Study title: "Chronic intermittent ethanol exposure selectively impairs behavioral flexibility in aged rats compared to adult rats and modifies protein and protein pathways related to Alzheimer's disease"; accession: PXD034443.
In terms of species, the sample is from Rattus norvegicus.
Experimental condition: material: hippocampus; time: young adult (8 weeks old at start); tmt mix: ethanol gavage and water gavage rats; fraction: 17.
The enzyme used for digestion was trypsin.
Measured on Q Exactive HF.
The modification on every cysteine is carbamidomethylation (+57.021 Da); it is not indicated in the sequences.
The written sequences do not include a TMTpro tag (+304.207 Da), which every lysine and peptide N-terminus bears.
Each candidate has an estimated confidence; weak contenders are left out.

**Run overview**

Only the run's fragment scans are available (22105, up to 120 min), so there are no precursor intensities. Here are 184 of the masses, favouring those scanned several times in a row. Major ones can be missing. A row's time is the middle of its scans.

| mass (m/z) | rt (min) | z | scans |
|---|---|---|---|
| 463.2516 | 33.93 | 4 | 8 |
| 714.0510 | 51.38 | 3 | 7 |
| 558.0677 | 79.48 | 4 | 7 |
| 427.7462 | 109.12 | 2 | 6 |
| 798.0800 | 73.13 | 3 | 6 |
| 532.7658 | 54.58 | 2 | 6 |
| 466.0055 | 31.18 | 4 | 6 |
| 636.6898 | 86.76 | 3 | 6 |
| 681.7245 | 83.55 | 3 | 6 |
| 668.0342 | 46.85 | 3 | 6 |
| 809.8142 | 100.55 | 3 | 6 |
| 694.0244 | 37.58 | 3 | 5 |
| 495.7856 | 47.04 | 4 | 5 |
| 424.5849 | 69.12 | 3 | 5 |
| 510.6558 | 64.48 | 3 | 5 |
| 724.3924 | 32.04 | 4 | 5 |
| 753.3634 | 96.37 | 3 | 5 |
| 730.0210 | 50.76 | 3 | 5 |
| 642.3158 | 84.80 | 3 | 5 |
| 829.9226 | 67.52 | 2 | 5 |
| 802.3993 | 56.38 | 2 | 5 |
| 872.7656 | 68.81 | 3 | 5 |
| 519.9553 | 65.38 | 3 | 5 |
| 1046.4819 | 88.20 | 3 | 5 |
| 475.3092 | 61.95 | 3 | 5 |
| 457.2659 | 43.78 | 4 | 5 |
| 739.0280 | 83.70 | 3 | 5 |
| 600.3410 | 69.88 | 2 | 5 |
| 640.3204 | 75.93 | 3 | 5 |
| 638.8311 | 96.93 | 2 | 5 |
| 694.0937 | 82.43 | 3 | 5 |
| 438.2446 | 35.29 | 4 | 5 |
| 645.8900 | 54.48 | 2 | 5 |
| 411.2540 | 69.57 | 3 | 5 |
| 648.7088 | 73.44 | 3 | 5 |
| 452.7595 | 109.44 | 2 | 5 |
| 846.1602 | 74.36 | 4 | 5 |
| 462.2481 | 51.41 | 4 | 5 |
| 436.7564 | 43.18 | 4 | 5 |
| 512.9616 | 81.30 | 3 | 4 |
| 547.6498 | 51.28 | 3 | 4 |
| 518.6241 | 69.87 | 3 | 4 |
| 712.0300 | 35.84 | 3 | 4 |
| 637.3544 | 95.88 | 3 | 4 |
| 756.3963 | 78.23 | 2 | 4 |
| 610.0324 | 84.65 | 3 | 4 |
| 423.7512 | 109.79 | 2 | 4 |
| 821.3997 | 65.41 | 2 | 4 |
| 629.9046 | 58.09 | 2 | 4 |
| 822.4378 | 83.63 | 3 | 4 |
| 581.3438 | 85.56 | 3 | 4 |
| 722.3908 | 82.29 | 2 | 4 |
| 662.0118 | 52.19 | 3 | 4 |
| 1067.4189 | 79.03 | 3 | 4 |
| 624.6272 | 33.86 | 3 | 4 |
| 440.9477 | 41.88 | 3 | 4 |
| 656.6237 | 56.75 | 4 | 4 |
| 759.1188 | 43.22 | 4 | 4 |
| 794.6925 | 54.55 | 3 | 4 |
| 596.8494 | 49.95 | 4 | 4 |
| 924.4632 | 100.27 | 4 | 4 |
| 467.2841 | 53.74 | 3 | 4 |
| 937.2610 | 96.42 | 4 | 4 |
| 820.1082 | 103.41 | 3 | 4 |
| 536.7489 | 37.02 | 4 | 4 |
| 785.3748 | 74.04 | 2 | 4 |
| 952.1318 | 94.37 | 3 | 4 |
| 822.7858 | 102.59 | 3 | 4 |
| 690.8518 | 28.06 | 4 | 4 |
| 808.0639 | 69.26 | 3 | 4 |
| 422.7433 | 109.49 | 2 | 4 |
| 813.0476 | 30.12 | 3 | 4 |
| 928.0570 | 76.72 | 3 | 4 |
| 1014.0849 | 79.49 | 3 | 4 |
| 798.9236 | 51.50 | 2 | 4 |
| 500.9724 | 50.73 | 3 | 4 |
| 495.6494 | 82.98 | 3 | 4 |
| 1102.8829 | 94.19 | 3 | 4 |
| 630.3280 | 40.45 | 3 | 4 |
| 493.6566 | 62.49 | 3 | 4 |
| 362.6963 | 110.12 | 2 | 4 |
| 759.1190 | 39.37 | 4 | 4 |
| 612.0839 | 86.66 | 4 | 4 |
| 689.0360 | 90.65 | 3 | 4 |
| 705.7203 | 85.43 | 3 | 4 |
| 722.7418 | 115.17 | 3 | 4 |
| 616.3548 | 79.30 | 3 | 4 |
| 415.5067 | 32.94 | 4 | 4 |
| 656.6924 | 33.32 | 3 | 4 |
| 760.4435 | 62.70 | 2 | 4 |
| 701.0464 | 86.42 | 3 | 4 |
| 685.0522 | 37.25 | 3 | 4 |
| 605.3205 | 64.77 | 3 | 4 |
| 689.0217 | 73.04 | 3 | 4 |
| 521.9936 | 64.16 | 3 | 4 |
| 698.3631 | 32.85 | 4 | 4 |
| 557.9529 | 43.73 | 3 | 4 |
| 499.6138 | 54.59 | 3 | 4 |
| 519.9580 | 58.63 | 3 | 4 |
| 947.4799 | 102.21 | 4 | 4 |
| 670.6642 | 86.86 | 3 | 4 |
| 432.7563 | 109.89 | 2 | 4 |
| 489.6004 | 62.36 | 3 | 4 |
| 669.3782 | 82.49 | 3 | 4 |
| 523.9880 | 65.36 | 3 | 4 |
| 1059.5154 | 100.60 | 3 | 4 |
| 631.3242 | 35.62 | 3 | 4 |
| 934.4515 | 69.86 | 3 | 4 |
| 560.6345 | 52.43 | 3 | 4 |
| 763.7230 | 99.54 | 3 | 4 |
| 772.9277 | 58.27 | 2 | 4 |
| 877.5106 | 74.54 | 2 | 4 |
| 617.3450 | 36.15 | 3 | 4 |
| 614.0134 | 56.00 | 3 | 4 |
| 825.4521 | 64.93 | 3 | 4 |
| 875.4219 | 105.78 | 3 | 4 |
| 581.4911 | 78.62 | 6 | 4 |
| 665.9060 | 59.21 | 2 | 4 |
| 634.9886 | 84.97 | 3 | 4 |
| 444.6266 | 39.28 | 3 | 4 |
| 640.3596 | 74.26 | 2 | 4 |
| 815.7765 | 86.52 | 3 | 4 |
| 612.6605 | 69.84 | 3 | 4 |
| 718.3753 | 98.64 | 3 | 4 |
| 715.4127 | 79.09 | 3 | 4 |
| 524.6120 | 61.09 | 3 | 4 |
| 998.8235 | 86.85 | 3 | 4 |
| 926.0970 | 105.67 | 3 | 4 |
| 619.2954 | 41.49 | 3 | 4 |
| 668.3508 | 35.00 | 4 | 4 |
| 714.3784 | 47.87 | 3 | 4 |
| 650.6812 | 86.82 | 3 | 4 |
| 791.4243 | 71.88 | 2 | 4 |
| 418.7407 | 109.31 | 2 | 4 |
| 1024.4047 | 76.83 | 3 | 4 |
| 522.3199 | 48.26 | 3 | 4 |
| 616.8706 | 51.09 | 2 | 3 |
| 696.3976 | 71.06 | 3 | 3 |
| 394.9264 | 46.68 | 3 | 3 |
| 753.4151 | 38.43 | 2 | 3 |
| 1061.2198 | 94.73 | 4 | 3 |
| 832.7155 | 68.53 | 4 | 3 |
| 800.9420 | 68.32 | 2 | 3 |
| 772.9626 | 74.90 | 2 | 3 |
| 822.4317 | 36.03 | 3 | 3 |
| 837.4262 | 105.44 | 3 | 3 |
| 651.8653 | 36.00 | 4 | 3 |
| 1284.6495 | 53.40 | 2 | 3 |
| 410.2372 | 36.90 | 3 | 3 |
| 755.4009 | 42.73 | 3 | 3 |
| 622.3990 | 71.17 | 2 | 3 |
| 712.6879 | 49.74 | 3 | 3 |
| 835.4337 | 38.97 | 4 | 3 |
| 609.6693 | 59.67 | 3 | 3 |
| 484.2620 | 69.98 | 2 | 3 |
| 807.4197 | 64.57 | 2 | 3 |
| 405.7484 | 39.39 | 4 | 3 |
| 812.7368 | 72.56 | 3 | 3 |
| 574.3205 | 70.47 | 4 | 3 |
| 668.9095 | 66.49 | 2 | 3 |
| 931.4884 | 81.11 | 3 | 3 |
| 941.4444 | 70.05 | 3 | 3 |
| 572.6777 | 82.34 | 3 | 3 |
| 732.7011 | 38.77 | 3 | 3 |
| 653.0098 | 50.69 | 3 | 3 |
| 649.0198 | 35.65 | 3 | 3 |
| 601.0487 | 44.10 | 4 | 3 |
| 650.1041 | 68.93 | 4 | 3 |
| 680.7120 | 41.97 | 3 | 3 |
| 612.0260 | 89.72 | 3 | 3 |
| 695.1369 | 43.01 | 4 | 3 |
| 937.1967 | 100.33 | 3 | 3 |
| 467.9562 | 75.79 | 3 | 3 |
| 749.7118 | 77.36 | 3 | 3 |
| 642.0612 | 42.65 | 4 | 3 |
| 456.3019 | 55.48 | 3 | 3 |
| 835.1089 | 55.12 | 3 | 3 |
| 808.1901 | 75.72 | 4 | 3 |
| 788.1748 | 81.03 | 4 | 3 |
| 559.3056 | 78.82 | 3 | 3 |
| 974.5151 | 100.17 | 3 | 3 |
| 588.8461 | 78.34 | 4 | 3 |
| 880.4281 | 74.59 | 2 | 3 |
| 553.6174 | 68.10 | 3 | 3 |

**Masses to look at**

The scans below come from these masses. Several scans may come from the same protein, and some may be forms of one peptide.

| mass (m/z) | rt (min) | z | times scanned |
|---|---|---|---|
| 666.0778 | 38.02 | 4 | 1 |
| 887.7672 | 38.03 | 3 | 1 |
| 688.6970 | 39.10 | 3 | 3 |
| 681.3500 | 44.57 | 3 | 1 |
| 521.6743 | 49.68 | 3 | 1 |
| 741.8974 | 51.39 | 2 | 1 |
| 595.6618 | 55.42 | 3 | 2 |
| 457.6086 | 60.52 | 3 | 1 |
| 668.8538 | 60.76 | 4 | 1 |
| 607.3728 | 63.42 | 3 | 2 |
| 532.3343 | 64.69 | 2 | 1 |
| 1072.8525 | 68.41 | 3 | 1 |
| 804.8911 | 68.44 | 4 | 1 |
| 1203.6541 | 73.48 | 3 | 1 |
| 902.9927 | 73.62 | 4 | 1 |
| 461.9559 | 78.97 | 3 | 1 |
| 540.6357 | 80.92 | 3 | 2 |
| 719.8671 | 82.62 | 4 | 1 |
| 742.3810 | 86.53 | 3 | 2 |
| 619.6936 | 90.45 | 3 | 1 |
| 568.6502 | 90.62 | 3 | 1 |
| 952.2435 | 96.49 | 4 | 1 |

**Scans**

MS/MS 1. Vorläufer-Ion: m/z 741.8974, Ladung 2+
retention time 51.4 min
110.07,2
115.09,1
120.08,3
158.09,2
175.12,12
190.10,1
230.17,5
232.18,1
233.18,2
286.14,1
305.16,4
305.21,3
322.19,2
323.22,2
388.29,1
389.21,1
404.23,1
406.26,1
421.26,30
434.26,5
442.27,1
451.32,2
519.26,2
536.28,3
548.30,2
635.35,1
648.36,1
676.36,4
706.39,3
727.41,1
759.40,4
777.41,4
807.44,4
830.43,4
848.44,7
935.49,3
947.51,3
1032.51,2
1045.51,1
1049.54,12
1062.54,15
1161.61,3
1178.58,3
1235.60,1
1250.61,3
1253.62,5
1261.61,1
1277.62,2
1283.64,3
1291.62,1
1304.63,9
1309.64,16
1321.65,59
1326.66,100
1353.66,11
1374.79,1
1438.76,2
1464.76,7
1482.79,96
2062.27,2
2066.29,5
Candidates:
1. ENQTAVDVFR, 0.99
Fragment annotation: 120.08 is imm F; 158.09 is y1-NH3; 175.12 is y1; 286.14 is internal AVD; 305.16 is y2-NH3; 305.21 is intact tag; 322.19 is y2; 406.26 is a1; 421.26 is y3; 434.26 is b1; 519.26 is y4-NH3; 536.28 is y4; 548.30 is b2; 635.35 is y5; 648.36 is a3; 676.36 is b3; 706.39 is y6; 759.40 is b4-H2O; 777.41 is b4; 807.44 is y7; 830.43 is b5-H2O; 848.44 is b5; 935.49 is y8; 947.51 is b6; 1032.51 is y9-NH3; 1045.51 is b7-NH3; 1049.54 is y9; 1062.54 is b7; 1161.61 is b8; 1482.79 is precursor

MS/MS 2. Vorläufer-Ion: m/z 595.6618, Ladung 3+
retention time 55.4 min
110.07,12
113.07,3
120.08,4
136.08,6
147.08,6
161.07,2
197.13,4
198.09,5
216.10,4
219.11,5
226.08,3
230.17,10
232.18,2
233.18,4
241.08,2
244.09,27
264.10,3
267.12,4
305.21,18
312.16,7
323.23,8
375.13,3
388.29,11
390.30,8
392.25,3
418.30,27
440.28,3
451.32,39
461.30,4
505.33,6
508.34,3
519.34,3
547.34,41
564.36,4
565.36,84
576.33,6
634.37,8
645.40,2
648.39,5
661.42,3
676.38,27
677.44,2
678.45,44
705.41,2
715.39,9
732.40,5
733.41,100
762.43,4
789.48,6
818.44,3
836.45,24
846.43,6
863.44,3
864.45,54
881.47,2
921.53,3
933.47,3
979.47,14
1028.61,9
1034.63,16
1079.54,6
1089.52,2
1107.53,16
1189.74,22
Candidates:
1. IEEGMDQINK, 0.99
Fragment annotation: 216.10 is internal DQ-CO; 244.09 is internal DQ; 305.21 is intact tag; 375.13 is internal MDQ; 390.30 is a1; 418.30 is b1; 451.32 is y1; 519.34 is a2; 547.34 is b2; 565.36 is y2; 648.39 is a3; 661.42 is y3-NH3; 676.38 is b3; 678.45 is y3; 705.41 is a4; 715.39 is b4-H2O; 733.41 is b4; 789.48 is y4-NH3; 836.45 is a5; 846.43 is b5-H2O; 864.45 is b5; 921.53 is y5; 979.47 is b6; 1079.54 is a7; 1089.52 is b7-H2O; 1107.53 is b7

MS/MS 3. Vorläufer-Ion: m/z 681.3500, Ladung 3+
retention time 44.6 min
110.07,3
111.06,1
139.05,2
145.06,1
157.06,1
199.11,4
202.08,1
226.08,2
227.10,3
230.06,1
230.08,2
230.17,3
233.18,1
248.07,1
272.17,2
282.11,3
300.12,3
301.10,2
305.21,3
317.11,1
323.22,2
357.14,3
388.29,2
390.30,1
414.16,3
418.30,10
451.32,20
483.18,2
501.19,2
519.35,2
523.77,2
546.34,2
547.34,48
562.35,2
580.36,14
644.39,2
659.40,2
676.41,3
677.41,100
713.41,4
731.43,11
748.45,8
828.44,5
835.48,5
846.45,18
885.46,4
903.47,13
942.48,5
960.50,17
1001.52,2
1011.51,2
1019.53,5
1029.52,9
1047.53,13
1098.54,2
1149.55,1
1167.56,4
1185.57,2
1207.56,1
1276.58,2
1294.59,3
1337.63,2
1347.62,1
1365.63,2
Candidates:
1. LEPSDGGSCSAPEK, 0.99
Fragment annotation: 145.06 is internal GS; 199.11 is internal EP-CO; 202.08 is internal GGS; 227.10 is internal EP; 230.06 is internal SC-H2O; 230.08 is internal DGG; 248.07 is internal SC; 282.11 is internal PSD-H2O; 300.12 is internal PSD; 305.21 is intact tag; 317.11 is internal SDGG; 357.14 is internal PSDG; 390.30 is a1; 414.16 is internal PSDGG; 418.30 is b1; 451.32 is y1; 501.19 is internal PSDGGS; 519.35 is a2; 547.34 is b2; 562.35 is y2-H2O; 580.36 is y2; 644.39 is b3; 659.40 is y3-H2O; 677.41 is y3; 713.41 is b4-H2O; 731.43 is b4; 748.45 is y4; 828.44 is b5-H2O; 835.48 is y5; 846.45 is b5; 885.46 is b6-H2O; 903.47 is b6; 942.48 is b7-H2O; 960.50 is b7; 1019.53 is a8; 1029.52 is b8-H2O; 1047.53 is b8; 1207.56 is b9; 1276.58 is b10-H2O; 1294.59 is b10; 1337.63 is a11; 1347.62 is b11-H2O; 1365.63 is b11

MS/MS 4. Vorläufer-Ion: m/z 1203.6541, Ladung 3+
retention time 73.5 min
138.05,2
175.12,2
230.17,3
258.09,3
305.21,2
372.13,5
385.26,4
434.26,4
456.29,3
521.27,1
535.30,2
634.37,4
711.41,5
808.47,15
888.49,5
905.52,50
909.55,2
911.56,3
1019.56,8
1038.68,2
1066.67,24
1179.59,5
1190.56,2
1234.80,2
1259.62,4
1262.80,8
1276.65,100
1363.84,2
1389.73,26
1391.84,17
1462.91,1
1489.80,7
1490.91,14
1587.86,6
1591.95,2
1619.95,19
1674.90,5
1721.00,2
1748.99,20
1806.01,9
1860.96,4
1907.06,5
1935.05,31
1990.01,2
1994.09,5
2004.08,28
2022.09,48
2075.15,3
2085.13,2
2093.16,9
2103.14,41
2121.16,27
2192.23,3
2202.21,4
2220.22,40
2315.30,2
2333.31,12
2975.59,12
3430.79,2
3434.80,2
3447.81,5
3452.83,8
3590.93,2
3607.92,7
Candidates:
1. ETVKPVEVEEGESVVLPCNPPPSAAPLR, 0.99
Fragment annotation: 175.12 is y1; 258.09 is internal PC; 305.21 is intact tag; 372.13 is internal PCN; 385.26 is y3; 434.26 is b1; 456.29 is y4; 521.27 is internal PPPSAA; 535.30 is b2; 634.37 is b3; 711.41 is y7; 808.47 is y8; 888.49 is y9-NH3; 905.52 is y9; 1019.56 is y10; 1038.68 is a4; 1066.67 is b4; 1179.59 is y11; 1234.80 is a6; 1259.62 is y12-NH3; 1262.80 is b6; 1276.65 is y12; 1363.84 is a7; 1389.73 is y13; 1391.84 is b7; 1462.91 is a8; 1490.91 is b8; 1587.86 is y15; 1591.95 is a9; 1619.95 is b9; 1674.90 is y16; 1721.00 is a10; 1748.99 is b10; 1806.01 is b11; 1860.96 is y18; 1907.06 is a12; 1935.05 is b12; 1990.01 is y19; 1994.09 is a13; 2004.08 is b13-H2O; 2022.09 is b13; 2093.16 is a14; 2103.14 is b14-H2O; 2121.16 is b14; 2192.23 is a15; 2202.21 is b15-H2O; 2220.22 is b15; 2315.30 is b16-H2O; 2333.31 is b16; 2975.59 is y25

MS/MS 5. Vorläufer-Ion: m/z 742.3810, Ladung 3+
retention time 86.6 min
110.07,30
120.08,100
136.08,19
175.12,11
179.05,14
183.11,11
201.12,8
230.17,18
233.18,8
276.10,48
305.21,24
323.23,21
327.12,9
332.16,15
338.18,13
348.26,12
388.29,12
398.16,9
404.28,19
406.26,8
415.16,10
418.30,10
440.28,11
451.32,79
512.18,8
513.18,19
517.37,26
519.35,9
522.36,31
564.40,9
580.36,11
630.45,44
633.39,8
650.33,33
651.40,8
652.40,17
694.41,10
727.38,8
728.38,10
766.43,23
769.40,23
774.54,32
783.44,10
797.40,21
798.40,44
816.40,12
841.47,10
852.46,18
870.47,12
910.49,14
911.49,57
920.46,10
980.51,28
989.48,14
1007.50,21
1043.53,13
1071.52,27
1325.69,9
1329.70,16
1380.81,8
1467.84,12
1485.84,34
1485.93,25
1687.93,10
Candidates:
1. ESEFLCLEFDEAK, 0.99
Fragment annotation: 120.08 is imm F; 305.21 is intact tag; 406.26 is a1; 451.32 is y1; 522.36 is y2; 633.39 is y3-H2O; 650.33 is b3; 651.40 is y3; 766.43 is y4; 769.40 is a4; 797.40 is b4; 910.49 is b5

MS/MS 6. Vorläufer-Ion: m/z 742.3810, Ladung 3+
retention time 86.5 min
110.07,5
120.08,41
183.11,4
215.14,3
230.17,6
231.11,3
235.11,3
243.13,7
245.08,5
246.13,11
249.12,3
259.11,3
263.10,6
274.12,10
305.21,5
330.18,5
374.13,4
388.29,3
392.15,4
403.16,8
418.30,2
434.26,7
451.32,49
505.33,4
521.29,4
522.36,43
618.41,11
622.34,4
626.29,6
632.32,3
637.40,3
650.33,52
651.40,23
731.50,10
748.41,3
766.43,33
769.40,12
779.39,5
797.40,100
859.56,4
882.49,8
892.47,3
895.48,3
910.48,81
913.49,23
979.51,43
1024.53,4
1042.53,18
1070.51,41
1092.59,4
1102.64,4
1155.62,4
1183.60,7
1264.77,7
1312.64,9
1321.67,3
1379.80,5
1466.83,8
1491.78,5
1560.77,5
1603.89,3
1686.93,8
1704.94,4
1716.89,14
Same precursor as scan 5 and at about the same time. Recurring here: scan 5's b3, b4, b5, y1, y2, y3 and y4.
Candidates:
1. ESEFLCLEFDEAK, 0.99
Fragment annotation: 120.08 is imm F; 215.14 is internal LE-CO; 235.11 is internal FD-CO; 243.13 is internal LE; 245.08 is internal DE; 246.13 is internal LC-CO; 263.10 is internal FD; 274.12 is internal LC; 305.21 is intact tag; 374.13 is internal EFD-H2O; 392.15 is internal EFD; 403.16 is internal CLE; 434.26 is b1; 451.32 is y1; 505.33 is y2-NH3; 521.29 is b2; 522.36 is y2; 622.34 is a3; 632.32 is b3-H2O; 650.33 is b3; 651.40 is y3; 748.41 is y4-H2O; 766.43 is y4; 769.40 is a4; 779.39 is b4-H2O; 797.40 is b4; 882.49 is a5; 892.47 is b5-H2O; 895.48 is y5-H2O; 910.48 is b5; 913.49 is y5; 1024.53 is y6-H2O; 1042.53 is y6; 1070.51 is b6; 1155.62 is y7; 1183.60 is b7; 1312.64 is b8

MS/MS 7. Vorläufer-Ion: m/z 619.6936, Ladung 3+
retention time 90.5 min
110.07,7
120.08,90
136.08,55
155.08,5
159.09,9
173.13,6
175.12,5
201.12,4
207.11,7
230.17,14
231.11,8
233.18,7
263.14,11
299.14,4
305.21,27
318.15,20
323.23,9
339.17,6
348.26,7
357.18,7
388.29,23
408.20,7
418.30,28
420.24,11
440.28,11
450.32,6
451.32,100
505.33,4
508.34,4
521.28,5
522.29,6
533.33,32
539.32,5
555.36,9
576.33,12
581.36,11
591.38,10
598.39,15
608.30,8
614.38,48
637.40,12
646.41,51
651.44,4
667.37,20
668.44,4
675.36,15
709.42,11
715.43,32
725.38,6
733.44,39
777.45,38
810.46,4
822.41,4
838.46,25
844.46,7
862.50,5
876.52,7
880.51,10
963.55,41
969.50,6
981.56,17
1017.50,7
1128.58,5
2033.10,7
Candidates:
1. DLISFTVYYK, 0.99
Fragment annotation: 120.08 is imm F; 136.08 is imm Y; 173.13 is internal IS-CO; 201.12 is internal IS; 263.14 is internal VY; 305.21 is intact tag; 420.24 is b1; 451.32 is y1; 505.33 is a2; 533.33 is b2; 614.38 is y2; 646.41 is b3; 715.43 is b4-H2O; 733.44 is b4; 777.45 is y3; 862.50 is b5-H2O; 876.52 is y4; 880.51 is b5; 963.55 is b6-H2O; 981.56 is b6

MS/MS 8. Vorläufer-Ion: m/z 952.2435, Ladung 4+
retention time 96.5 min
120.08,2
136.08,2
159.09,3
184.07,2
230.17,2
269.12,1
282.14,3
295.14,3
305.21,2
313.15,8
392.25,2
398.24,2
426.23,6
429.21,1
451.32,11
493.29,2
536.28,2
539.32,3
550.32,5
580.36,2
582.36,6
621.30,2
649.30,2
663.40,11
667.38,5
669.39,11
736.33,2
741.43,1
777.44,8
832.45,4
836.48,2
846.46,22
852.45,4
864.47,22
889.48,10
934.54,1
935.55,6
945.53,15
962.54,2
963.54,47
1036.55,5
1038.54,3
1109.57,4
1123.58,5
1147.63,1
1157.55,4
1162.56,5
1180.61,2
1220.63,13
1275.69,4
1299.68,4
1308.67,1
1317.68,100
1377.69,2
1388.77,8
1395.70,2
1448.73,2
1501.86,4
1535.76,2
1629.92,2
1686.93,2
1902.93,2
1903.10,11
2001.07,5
Candidates:
1. STGLNSVPSQILQGQWAAQSMPPSFGYSMK, 0.99
Fragment annotation: 120.08 is imm F; 136.08 is imm Y; 159.09 is imm W; 282.14 is internal PPS; 295.14 is internal PSQ-H2O; 305.21 is intact tag; 313.15 is internal PSQ; 392.25 is b1; 426.23 is internal PSQI; 429.21 is internal PPSF; 451.32 is y1; 493.29 is b2; 539.32 is internal PSQIL; 550.32 is b3; 582.36 is y2; 649.30 is internal PPSFGY; 663.40 is b4; 667.38 is internal PSQILQ; 669.39 is y3; 777.44 is b5; 832.45 is y4; 836.48 is a6; 846.46 is b6-H2O; 864.47 is b6; 889.48 is y5; 935.55 is a7; 945.53 is b7-H2O; 963.54 is b7; 1036.55 is y6; 1123.58 is y7; 1147.63 is b9; 1220.63 is y8; 1275.69 is b10; 1299.68 is y9-H2O; 1317.68 is y9; 1388.77 is b11; 1448.73 is y10; 1501.86 is b12; 1535.76 is y11; 1629.92 is b13; 1686.93 is b14; 2001.07 is b16

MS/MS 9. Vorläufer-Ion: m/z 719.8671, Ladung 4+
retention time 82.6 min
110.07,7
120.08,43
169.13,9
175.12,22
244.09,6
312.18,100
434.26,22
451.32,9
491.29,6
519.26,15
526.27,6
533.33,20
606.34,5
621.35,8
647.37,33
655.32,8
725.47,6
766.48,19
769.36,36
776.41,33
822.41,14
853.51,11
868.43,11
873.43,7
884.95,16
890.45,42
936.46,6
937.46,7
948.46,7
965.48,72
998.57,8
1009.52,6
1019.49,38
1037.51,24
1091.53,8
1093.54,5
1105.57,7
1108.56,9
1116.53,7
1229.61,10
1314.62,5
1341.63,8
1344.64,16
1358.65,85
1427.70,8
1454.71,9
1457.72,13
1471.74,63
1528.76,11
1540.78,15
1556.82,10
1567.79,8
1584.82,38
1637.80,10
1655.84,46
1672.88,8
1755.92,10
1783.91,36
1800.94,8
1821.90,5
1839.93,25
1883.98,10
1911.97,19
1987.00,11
Candidates:
1. EVNENFAIDLIAQQPVNEVDHR and a sodium ion in place of a proton (+21.982 Da), position not fixed by the fragments, 0.90
Fragment annotation: 110.07 is imm H; 120.08 is imm F; 175.12 is y1; 244.09 is internal NE; 312.18 is y2; 434.26 is b1; 526.27 is y4; 533.33 is b2; 647.37 is b3; 655.32 is y5; 769.36 is y6; 776.41 is b4; 868.43 is y7; 873.43 is b5-NH3; 884.95 is y15^2; 890.45 is b5; 948.46 is y8-NH3; 965.48 is y8; 1091.53 is b7-NH3; 1093.54 is y9; 1108.56 is b7; 1341.63 is b9-NH3; 1358.65 is b9; 1454.71 is b10-NH3; 1471.74 is b10; 1556.82 is a11; 1567.79 is b11-NH3; 1584.82 is b11; 1637.80 is y14-H2O; 1755.92 is a13; 1783.91 is b13; 1839.93 is y16; 1883.98 is a14; 1911.97 is b14; 1987.00 is y17

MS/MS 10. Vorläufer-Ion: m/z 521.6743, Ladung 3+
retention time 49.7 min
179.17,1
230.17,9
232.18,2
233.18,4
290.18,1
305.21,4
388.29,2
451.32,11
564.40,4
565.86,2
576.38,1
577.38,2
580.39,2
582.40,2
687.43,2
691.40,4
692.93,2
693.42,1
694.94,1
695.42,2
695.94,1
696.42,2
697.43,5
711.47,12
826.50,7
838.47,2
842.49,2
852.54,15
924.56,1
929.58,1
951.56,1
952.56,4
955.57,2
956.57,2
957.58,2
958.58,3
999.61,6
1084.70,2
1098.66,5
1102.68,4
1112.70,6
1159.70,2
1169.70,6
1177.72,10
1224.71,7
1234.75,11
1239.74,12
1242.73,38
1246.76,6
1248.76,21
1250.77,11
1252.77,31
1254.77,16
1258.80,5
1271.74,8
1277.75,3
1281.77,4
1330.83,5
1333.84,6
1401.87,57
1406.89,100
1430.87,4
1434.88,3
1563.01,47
Candidates: unassigned

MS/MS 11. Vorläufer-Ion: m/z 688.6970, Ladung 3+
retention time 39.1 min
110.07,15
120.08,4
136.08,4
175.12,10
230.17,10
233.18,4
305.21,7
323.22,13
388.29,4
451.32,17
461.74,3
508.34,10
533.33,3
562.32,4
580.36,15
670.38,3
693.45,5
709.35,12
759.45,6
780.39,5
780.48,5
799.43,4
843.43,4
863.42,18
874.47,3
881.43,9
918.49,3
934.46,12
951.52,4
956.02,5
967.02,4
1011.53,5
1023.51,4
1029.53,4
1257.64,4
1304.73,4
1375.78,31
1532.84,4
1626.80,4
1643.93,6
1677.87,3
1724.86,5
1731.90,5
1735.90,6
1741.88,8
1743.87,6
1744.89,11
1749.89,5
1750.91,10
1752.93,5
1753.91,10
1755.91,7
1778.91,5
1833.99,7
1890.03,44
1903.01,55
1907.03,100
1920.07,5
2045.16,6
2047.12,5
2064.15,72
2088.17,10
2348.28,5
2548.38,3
Candidates:
1. VEHHDLSVAGLQSPDR, 0.90
Fragment annotation: 110.07 is imm H; 175.12 is y1; 305.21 is intact tag; 461.74 is b5^2; 533.33 is b2; 670.38 is b3; 843.43 is y8; 1011.53 is y10-H2O; 1029.53 is y10; 1257.64 is y12

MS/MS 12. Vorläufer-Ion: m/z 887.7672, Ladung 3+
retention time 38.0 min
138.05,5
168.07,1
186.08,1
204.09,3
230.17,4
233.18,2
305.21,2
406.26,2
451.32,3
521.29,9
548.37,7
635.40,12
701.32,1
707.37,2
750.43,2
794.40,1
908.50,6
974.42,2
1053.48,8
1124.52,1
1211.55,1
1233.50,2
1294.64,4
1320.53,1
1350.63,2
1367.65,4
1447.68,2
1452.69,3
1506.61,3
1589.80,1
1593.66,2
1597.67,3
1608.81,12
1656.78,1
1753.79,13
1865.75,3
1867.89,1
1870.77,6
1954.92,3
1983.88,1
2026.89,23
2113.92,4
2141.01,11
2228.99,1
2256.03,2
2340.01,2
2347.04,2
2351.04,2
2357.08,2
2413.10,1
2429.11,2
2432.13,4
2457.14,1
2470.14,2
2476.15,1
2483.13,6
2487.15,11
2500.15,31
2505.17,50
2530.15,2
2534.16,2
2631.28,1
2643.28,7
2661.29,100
Candidates:
1. TDWSSGDASRPSSDSADSPK, 0.99
Fragment annotation: 305.21 is intact tag; 406.26 is b1; 451.32 is y1; 521.29 is b2; 548.37 is y2; 635.40 is y3; 707.37 is b3; 750.43 is y4; 794.40 is b4; 908.50 is y6; 1053.48 is b7; 1124.52 is b8; 1211.55 is b9; 1294.64 is y10; 1350.63 is b10-NH3; 1367.65 is b10; 1447.68 is b11-NH3; 1608.81 is y13; 1753.79 is b14; 1867.89 is y16; 1954.92 is y17; 2026.89 is b17; 2113.92 is b18; 2141.01 is y18; 2256.03 is y19; 2661.29 is precursor

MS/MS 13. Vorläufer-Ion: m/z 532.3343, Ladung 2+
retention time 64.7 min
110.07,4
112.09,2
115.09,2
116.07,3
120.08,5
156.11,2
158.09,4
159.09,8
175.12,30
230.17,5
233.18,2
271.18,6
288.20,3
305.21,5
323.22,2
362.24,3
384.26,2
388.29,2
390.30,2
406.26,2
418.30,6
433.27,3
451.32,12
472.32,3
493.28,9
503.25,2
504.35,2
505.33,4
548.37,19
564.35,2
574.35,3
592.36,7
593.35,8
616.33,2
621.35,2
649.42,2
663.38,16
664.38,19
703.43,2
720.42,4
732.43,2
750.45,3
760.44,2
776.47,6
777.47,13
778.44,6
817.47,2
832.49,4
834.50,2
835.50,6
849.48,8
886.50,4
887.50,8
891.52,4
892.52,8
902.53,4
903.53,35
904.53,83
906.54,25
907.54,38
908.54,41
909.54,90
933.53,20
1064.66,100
Candidates:
1. GMVALLR, 0.90
Fragment annotation: 112.09 is imm R-NH3; 158.09 is y1-NH3; 175.12 is y1; 271.18 is y2-NH3; 288.20 is y2; 305.21 is intact tag; 362.24 is b1; 384.26 is y3-NH3; 472.32 is y4; 493.28 is b2; 564.35 is a3; 663.38 is b4; 776.47 is b5

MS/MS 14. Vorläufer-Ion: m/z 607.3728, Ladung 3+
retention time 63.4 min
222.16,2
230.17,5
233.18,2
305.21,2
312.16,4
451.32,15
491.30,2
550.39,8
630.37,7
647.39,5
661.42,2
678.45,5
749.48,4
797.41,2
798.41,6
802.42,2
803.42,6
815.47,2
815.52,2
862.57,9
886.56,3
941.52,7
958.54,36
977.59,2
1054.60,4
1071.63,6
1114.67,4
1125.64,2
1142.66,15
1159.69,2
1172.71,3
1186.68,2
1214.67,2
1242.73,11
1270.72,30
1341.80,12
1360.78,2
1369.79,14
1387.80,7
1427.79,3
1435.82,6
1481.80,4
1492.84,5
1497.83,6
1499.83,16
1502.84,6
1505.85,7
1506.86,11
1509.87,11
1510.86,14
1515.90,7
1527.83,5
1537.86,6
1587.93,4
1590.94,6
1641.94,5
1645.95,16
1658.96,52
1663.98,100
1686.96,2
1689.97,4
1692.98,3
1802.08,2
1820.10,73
Candidates:
1. WRPVDLAQVK, 0.99
Fragment annotation: 305.21 is intact tag; 312.16 is internal PVD; 451.32 is y1; 491.30 is b1; 550.39 is y2; 630.37 is b2-NH3; 647.39 is b2; 661.42 is y3-NH3; 678.45 is y3; 749.48 is y4; 862.57 is y5; 941.52 is b5-NH3; 958.54 is b5; 977.59 is y6; 1054.60 is b6-NH3; 1071.63 is b6; 1114.67 is a7; 1125.64 is b7-NH3; 1142.66 is b7; 1242.73 is a8; 1270.72 is b8; 1341.80 is a9; 1369.79 is b9; 1820.10 is precursor

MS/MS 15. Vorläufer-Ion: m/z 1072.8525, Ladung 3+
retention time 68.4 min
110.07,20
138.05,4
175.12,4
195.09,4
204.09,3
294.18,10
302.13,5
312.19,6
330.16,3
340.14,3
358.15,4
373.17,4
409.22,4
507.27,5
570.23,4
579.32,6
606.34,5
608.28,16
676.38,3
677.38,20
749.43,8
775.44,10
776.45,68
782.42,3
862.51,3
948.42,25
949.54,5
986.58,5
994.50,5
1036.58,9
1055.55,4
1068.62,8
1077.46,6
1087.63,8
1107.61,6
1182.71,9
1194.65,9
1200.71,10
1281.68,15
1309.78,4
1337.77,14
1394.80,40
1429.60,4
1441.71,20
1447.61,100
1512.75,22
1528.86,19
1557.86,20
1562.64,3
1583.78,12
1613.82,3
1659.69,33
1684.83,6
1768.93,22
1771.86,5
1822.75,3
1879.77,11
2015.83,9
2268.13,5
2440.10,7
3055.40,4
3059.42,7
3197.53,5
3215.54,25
Candidates:
1. SDVAVPLTLHGYPDPGSEEPGADCSVSR, 0.99
Fragment annotation: 110.07 is imm H; 175.12 is y1; 195.09 is internal HG; 294.18 is internal PLT-H2O; 312.19 is internal PLT; 358.15 is internal HGY; 409.22 is internal TLHG; 507.27 is b2; 606.34 is b3; 608.28 is y5; 677.38 is b4; 776.45 is b5; 948.42 is y9; 986.58 is b7; 1077.46 is y10; 1087.63 is b8; 1182.71 is b9-H2O; 1200.71 is b9; 1309.78 is a10; 1337.77 is b10; 1394.80 is b11; 1429.60 is y14-H2O; 1447.61 is y14; 1557.86 is b12; 1562.64 is y15; 1659.69 is y16; 1822.75 is y17; 1879.77 is y18

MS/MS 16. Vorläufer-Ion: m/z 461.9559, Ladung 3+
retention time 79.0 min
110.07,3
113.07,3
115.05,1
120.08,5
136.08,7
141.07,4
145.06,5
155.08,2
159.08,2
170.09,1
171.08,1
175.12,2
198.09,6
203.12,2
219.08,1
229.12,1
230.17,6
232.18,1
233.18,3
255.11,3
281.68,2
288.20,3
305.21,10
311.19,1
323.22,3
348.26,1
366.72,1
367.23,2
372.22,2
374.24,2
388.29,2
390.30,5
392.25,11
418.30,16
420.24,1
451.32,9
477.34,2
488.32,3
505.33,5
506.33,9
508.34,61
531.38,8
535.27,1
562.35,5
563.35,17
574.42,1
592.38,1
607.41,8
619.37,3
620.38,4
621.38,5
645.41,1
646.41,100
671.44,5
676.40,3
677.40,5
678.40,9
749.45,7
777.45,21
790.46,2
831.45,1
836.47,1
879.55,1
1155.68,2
Candidates:
1. LLDMVGK, 0.99
Fragment annotation: 229.12 is internal LD; 305.21 is intact tag; 390.30 is a1; 418.30 is b1; 451.32 is y1; 508.34 is y2; 531.38 is b2; 607.41 is y3; 646.41 is b3; 749.45 is a4; 777.45 is b4

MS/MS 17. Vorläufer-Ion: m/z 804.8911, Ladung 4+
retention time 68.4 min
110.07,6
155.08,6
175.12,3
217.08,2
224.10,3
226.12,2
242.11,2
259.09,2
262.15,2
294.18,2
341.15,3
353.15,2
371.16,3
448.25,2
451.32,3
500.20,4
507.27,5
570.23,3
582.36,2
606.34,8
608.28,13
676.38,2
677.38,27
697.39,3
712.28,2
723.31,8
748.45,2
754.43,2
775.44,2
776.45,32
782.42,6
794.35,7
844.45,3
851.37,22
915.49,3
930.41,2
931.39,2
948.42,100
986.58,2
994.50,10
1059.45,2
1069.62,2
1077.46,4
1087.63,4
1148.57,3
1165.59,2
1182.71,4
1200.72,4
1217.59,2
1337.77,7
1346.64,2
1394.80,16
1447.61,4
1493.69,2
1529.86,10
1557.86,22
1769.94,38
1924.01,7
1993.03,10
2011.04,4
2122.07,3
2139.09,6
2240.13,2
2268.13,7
The same neutral mass as scan 15, at another charge and at about the same time. Shared peaks include that scan's b10, b11, b12, y1, y5, y9, y10 and y14.
Candidates:
1. SDVAVPLTLHGYPDPGSEEPGADCSVSR, 0.99
Fragment annotation: 110.07 is imm H; 155.08 is internal PG; 175.12 is y1; 217.08 is internal SE; 224.10 is internal PGS-H2O; 226.12 is internal PGA; 242.11 is internal PGS; 259.09 is internal EE; 262.15 is y2; 341.15 is internal PGAD; 371.16 is internal PGSE; 448.25 is y4; 500.20 is internal PGSEE; 507.27 is b2; 606.34 is b3; 608.28 is y5; 677.38 is b4; 723.31 is y6; 748.45 is a5; 776.45 is b5; 794.35 is y7; 851.37 is y8; 930.41 is y9-H2O; 931.39 is y9-NH3; 948.42 is y9; 986.58 is b7; 1059.45 is y10-H2O; 1069.62 is b8-H2O; 1077.46 is y10; 1087.63 is b8; 1182.71 is b9-H2O; 1200.72 is b9; 1337.77 is b10; 1346.64 is y26-H2O^2; 1394.80 is b11; 1447.61 is y14; 1529.86 is a12; 1557.86 is b12; 1769.94 is b14; 1924.01 is b16; 1993.03 is b17-H2O; 2011.04 is b17; 2122.07 is b18-H2O

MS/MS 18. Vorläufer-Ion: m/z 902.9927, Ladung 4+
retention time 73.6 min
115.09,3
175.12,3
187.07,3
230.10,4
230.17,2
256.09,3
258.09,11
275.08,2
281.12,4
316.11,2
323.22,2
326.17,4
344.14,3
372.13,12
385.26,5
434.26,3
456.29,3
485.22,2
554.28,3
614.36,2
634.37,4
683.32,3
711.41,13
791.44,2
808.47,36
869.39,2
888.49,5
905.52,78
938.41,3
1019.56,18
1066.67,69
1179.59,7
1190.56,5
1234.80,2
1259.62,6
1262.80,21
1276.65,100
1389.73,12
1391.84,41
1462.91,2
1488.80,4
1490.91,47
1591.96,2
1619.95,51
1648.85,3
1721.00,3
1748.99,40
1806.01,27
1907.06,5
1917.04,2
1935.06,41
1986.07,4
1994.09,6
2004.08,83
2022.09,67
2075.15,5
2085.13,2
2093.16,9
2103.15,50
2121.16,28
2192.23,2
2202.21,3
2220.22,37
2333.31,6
The same neutral mass as scan 4, at another charge and at about the same time. The peaks in common include scan 4's y4, y7, y8, y9, y10, y11, y12 and y13.
Candidates:
1. ETVKPVEVEEGESVVLPCNPPPSAAPLR, 0.99
Fragment annotation: 175.12 is y1; 187.07 is internal EG; 230.10 is internal PC-CO; 258.09 is internal PC; 275.08 is internal CN; 316.11 is internal EEG; 326.17 is internal PVE; 372.13 is internal PCN; 385.26 is y3; 434.26 is b1; 456.29 is y4; 485.22 is internal LPCN; 554.28 is internal PVEVE; 614.36 is y6; 634.37 is b3; 683.32 is internal PVEVEE; 711.41 is y7; 791.44 is y8-NH3; 808.47 is y8; 888.49 is y9-NH3; 905.52 is y9; 1019.56 is y10; 1066.67 is b4; 1179.59 is y11; 1234.80 is a6; 1259.62 is y12-NH3; 1262.80 is b6; 1276.65 is y12; 1389.73 is y13; 1391.84 is b7; 1462.91 is a8; 1488.80 is y14; 1490.91 is b8; 1591.96 is a9; 1619.95 is b9; 1721.00 is a10; 1748.99 is b10; 1806.01 is b11; 1907.06 is a12; 1917.04 is b12-H2O; 1935.06 is b12; 1994.09 is a13; 2004.08 is b13-H2O; 2022.09 is b13; 2093.16 is a14; 2103.15 is b14-H2O; 2121.16 is b14; 2192.23 is a15; 2202.21 is b15-H2O; 2220.22 is b15; 2333.31 is b16

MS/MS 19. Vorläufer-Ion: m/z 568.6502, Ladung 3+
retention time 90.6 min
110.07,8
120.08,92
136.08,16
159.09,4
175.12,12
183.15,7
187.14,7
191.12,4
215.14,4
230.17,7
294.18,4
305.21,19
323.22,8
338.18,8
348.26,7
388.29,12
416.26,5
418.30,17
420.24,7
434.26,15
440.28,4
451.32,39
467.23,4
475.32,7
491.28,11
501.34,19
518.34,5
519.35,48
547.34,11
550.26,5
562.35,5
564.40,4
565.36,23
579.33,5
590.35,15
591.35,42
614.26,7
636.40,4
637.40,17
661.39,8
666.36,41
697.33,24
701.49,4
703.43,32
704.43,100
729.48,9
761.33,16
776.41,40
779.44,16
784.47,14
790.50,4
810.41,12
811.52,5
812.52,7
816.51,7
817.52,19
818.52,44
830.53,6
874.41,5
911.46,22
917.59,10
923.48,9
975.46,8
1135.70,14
Candidates:
1. LTPITIFM[+15.9949]EYR, 0.99
Fragment annotation: 120.08 is imm F; 136.08 is imm Y; 175.12 is y1; 305.21 is intact tag; 338.18 is y2; 418.30 is b1; 467.23 is y3; 501.34 is b2-H2O; 519.35 is b2; 550.26 is y4-CH4SO; 614.26 is y4; 697.33 is y5-CH4SO; 701.49 is a4; 729.48 is b4; 761.33 is y5; 810.41 is y6-CH4SO; 812.52 is b5-H2O; 830.53 is b5; 874.41 is y6; 911.46 is y7-CH4SO; 975.46 is y7

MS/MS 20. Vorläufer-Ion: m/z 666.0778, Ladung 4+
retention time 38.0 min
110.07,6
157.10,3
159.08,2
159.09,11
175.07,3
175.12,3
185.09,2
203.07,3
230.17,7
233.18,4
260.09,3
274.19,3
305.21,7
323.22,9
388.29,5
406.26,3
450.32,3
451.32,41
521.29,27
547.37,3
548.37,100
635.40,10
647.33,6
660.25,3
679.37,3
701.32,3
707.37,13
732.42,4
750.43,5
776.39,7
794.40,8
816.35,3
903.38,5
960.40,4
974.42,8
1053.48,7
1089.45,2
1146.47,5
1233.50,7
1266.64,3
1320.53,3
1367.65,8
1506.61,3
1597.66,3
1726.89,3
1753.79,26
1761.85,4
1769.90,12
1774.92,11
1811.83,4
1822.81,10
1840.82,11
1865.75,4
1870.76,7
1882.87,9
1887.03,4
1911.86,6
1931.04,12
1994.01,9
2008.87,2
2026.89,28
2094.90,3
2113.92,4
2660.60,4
The same neutral mass as scan 12, in a different charge state and at about the same time. The peaks in common include that scan's b10, b14, b17, b18, y1, y2, y3 and y4.
Candidates:
1. TDWSSGDASRPSSDSADSPK, 0.99
Fragment annotation: 157.10 is internal PS-CO; 159.08 is internal AS; 159.09 is imm W; 175.07 is internal SS; 185.09 is internal PS; 203.07 is internal SD; 260.09 is internal SGD; 305.21 is intact tag; 406.26 is b1; 451.32 is y1; 521.29 is b2; 548.37 is y2; 635.40 is y3; 679.37 is a3; 707.37 is b3; 732.42 is y4-H2O; 750.43 is y4; 776.39 is b4-H2O; 794.40 is b4; 1053.48 is b7; 1367.65 is b10; 1753.79 is b14; 1822.81 is b15-H2O; 1840.82 is b15; 1911.86 is b16; 2008.87 is b17-H2O; 2026.89 is b17; 2113.92 is b18

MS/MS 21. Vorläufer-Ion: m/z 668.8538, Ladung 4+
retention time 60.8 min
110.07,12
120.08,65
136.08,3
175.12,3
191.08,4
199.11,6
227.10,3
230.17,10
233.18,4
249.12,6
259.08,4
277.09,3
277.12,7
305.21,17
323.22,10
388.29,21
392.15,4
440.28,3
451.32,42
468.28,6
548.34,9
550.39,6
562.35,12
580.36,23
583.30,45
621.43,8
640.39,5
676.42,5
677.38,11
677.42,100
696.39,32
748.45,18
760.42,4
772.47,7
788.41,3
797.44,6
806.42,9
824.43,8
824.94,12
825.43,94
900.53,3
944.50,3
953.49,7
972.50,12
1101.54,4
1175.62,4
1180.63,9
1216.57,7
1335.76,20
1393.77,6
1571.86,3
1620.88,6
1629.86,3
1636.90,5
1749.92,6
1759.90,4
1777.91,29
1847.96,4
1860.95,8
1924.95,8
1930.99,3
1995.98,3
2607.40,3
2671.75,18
Candidates:
1. YDIEFEDKEM[+15.9949]APEK, 0.99
Fragment annotation: 120.08 is imm F; 136.08 is imm Y; 199.11 is internal PE-CO; 227.10 is internal PE; 249.12 is internal EF-CO; 259.08 is internal EM[+15.9949]-H2O; 277.09 is internal EM[+15.9949]; 277.12 is internal EF; 305.21 is intact tag; 392.15 is internal FED; 440.28 is a1; 451.32 is y1; 468.28 is b1; 548.34 is internal DK; 562.35 is y2-H2O; 580.36 is y2; 583.30 is b2; 677.38 is internal EDK; 677.42 is y3; 696.39 is b3; 748.45 is y4; 797.44 is a4; 806.42 is internal EDKE; 824.94 is b8^2; 825.43 is b4; 944.50 is a5; 972.50 is b5; 1101.54 is b6; 1216.57 is b7; 1571.86 is y8; 1636.90 is y9-CH4SO; 1749.92 is a9; 1759.90 is b9-H2O; 1777.91 is b9; 1847.96 is y10; 1860.95 is b10-CH4SO; 1924.95 is b10; 1995.98 is b11

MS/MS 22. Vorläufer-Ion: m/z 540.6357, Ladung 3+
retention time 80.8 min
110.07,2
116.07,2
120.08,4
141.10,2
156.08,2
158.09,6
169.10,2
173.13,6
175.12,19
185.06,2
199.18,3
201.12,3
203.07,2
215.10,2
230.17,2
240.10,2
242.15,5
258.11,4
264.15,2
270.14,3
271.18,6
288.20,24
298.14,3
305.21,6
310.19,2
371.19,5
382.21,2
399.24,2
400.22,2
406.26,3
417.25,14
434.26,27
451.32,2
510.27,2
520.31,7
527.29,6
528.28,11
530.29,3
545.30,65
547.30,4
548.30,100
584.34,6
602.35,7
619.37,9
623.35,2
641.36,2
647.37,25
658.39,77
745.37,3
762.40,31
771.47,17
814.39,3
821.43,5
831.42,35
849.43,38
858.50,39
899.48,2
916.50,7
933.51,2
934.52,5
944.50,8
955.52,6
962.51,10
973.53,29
Candidates:
1. ENVDSLIQELR, 0.99
Fragment annotation: 158.09 is y1-NH3; 173.13 is internal SL-CO; 175.12 is y1; 185.06 is internal DS-H2O; 201.12 is internal SL; 203.07 is internal DS; 215.10 is internal VD; 240.10 is internal QE-H2O; 242.15 is internal IQ; 258.11 is internal QE; 264.15 is y4-H2O^2; 271.18 is y2-NH3; 288.20 is y2; 305.21 is intact tag; 371.19 is internal IQE; 399.24 is y3-H2O; 400.22 is y3-NH3; 406.26 is a1; 417.25 is y3; 434.26 is b1; 520.31 is a2; 527.29 is y4-H2O; 528.28 is y4-NH3; 530.29 is b2-H2O; 545.30 is y4; 548.30 is b2; 619.37 is a3; 641.36 is y5-NH3; 647.37 is b3; 658.39 is y5; 745.37 is b4-NH3; 762.40 is b4; 771.47 is y6; 821.43 is a5; 831.42 is b5-H2O; 849.43 is b5; 858.50 is y7; 934.52 is a6; 944.50 is b6-H2O; 955.52 is y8-H2O; 962.51 is b6; 973.53 is y8

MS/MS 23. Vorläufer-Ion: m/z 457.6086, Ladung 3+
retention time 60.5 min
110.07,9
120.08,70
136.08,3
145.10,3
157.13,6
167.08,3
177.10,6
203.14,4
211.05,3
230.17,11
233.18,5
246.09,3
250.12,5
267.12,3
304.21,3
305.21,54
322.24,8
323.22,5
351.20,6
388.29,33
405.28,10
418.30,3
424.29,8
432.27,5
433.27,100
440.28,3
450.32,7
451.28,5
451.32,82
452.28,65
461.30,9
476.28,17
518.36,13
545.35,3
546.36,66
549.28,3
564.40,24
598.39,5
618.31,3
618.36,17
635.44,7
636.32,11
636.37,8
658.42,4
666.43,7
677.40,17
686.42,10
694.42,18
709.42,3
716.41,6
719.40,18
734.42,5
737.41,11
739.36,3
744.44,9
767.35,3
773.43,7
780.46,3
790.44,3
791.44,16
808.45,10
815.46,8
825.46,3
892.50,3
Candidates:
1. GAMGIWK, 0.50
2. GAMIGWK, 0.35
These differ by one swap of neighbours.
Fragment annotation, taking the likeliest candidate: 305.21 is intact tag; 405.28 is a2; 433.27 is b2; 451.32 is y1; 716.41 is b5-H2O; 734.42 is b5

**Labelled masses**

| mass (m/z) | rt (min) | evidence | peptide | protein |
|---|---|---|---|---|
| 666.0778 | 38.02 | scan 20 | TDWSSGDASRPSSDSADSPK | Arhgef12 |
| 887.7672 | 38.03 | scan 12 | TDWSSGDASRPSSDSADSPK | Arhgef12 |
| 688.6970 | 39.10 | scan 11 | VEHHDLSVAGLQSPDR | Arhgef12 |
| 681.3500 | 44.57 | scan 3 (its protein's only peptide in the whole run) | LEPSDGGSCSAPEK | Tecpr2 (rests on one peptide) |
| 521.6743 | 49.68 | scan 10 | unknown | - |
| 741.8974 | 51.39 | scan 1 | ENQTAVDVFR | Rheb |
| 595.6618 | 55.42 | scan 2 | IEEGMDQINK | Snap25 (or a close relative) |
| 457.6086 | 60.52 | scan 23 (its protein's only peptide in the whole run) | GAMGIWK (uncertain) | Plekhm1, if the peptide is right (rests on one peptide) |
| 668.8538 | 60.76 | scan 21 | YDIEFEDKEM[+15.9949]APEK | L1cam |
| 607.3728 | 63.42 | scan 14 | WRPVDLAQVK | L1cam |
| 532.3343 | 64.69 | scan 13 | GMVALLR | Stk32c |
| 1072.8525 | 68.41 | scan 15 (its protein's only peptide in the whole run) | SDVAVPLTLHGYPDPGSEEPGADCSVSR | Map6d1 (rests on one peptide) |
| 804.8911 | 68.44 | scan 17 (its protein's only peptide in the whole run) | SDVAVPLTLHGYPDPGSEEPGADCSVSR | Map6d1 (rests on one peptide) |
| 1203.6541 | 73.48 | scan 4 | ETVKPVEVEEGESVVLPCNPPPSAAPLR | L1cam |
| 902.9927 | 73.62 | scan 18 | ETVKPVEVEEGESVVLPCNPPPSAAPLR | L1cam |
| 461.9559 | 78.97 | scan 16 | LLDMVGK | Rheb |
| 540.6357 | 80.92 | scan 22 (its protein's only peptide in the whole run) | ENVDSLIQELR | Vps45 (rests on one peptide) |
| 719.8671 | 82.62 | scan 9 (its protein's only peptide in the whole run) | EVNENFAIDLIAQQPVNEVDHR and a sodium ion in place of a proton (+21.982 Da), position not fixed by the fragments | Ndufs6 (rests on one peptide) |
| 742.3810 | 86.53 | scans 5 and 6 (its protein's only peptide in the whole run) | ESEFLCLEFDEAK | COMM domain-containing protein 1 (A6JQ61) (rests on one peptide) |
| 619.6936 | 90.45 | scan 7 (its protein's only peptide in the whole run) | DLISFTVYYK | Igf1r (rests on one peptide) |
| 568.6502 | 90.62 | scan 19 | LTPITIFM[+15.9949]EYR | Itgav |
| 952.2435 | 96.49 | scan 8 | STGLNSVPSQILQGQWAAQSMPPSFGYSMK | Itgav |

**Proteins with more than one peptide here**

- Scans 1 and 16: 2 peptides of GTP-binding protein Rheb (Rheb, Q62639). These scans cover residues 103-109 and 152-161 of its 184 residues.
- Scans 4, 14, 18 and 21: 3 peptides of Neural cell adhesion molecule L1 (L1cam, Q05695). These scans cover residues 140-167, 647-660 and 832-841 of its 1259 residues.
- Scans 8 and 19: 2 peptides of Integrin subunit alpha V (Itgav, F1LZX9). These scans cover residues 410-439 and 582-592 of its 1043 residues.
- Scans 11, 12 and 20: 2 peptides of Rho guanine nucleotide exchange factor 12 (Arhgef12, Q5BMA6). These scans cover residues 292-311 and 1164-1179 of its 1546 residues.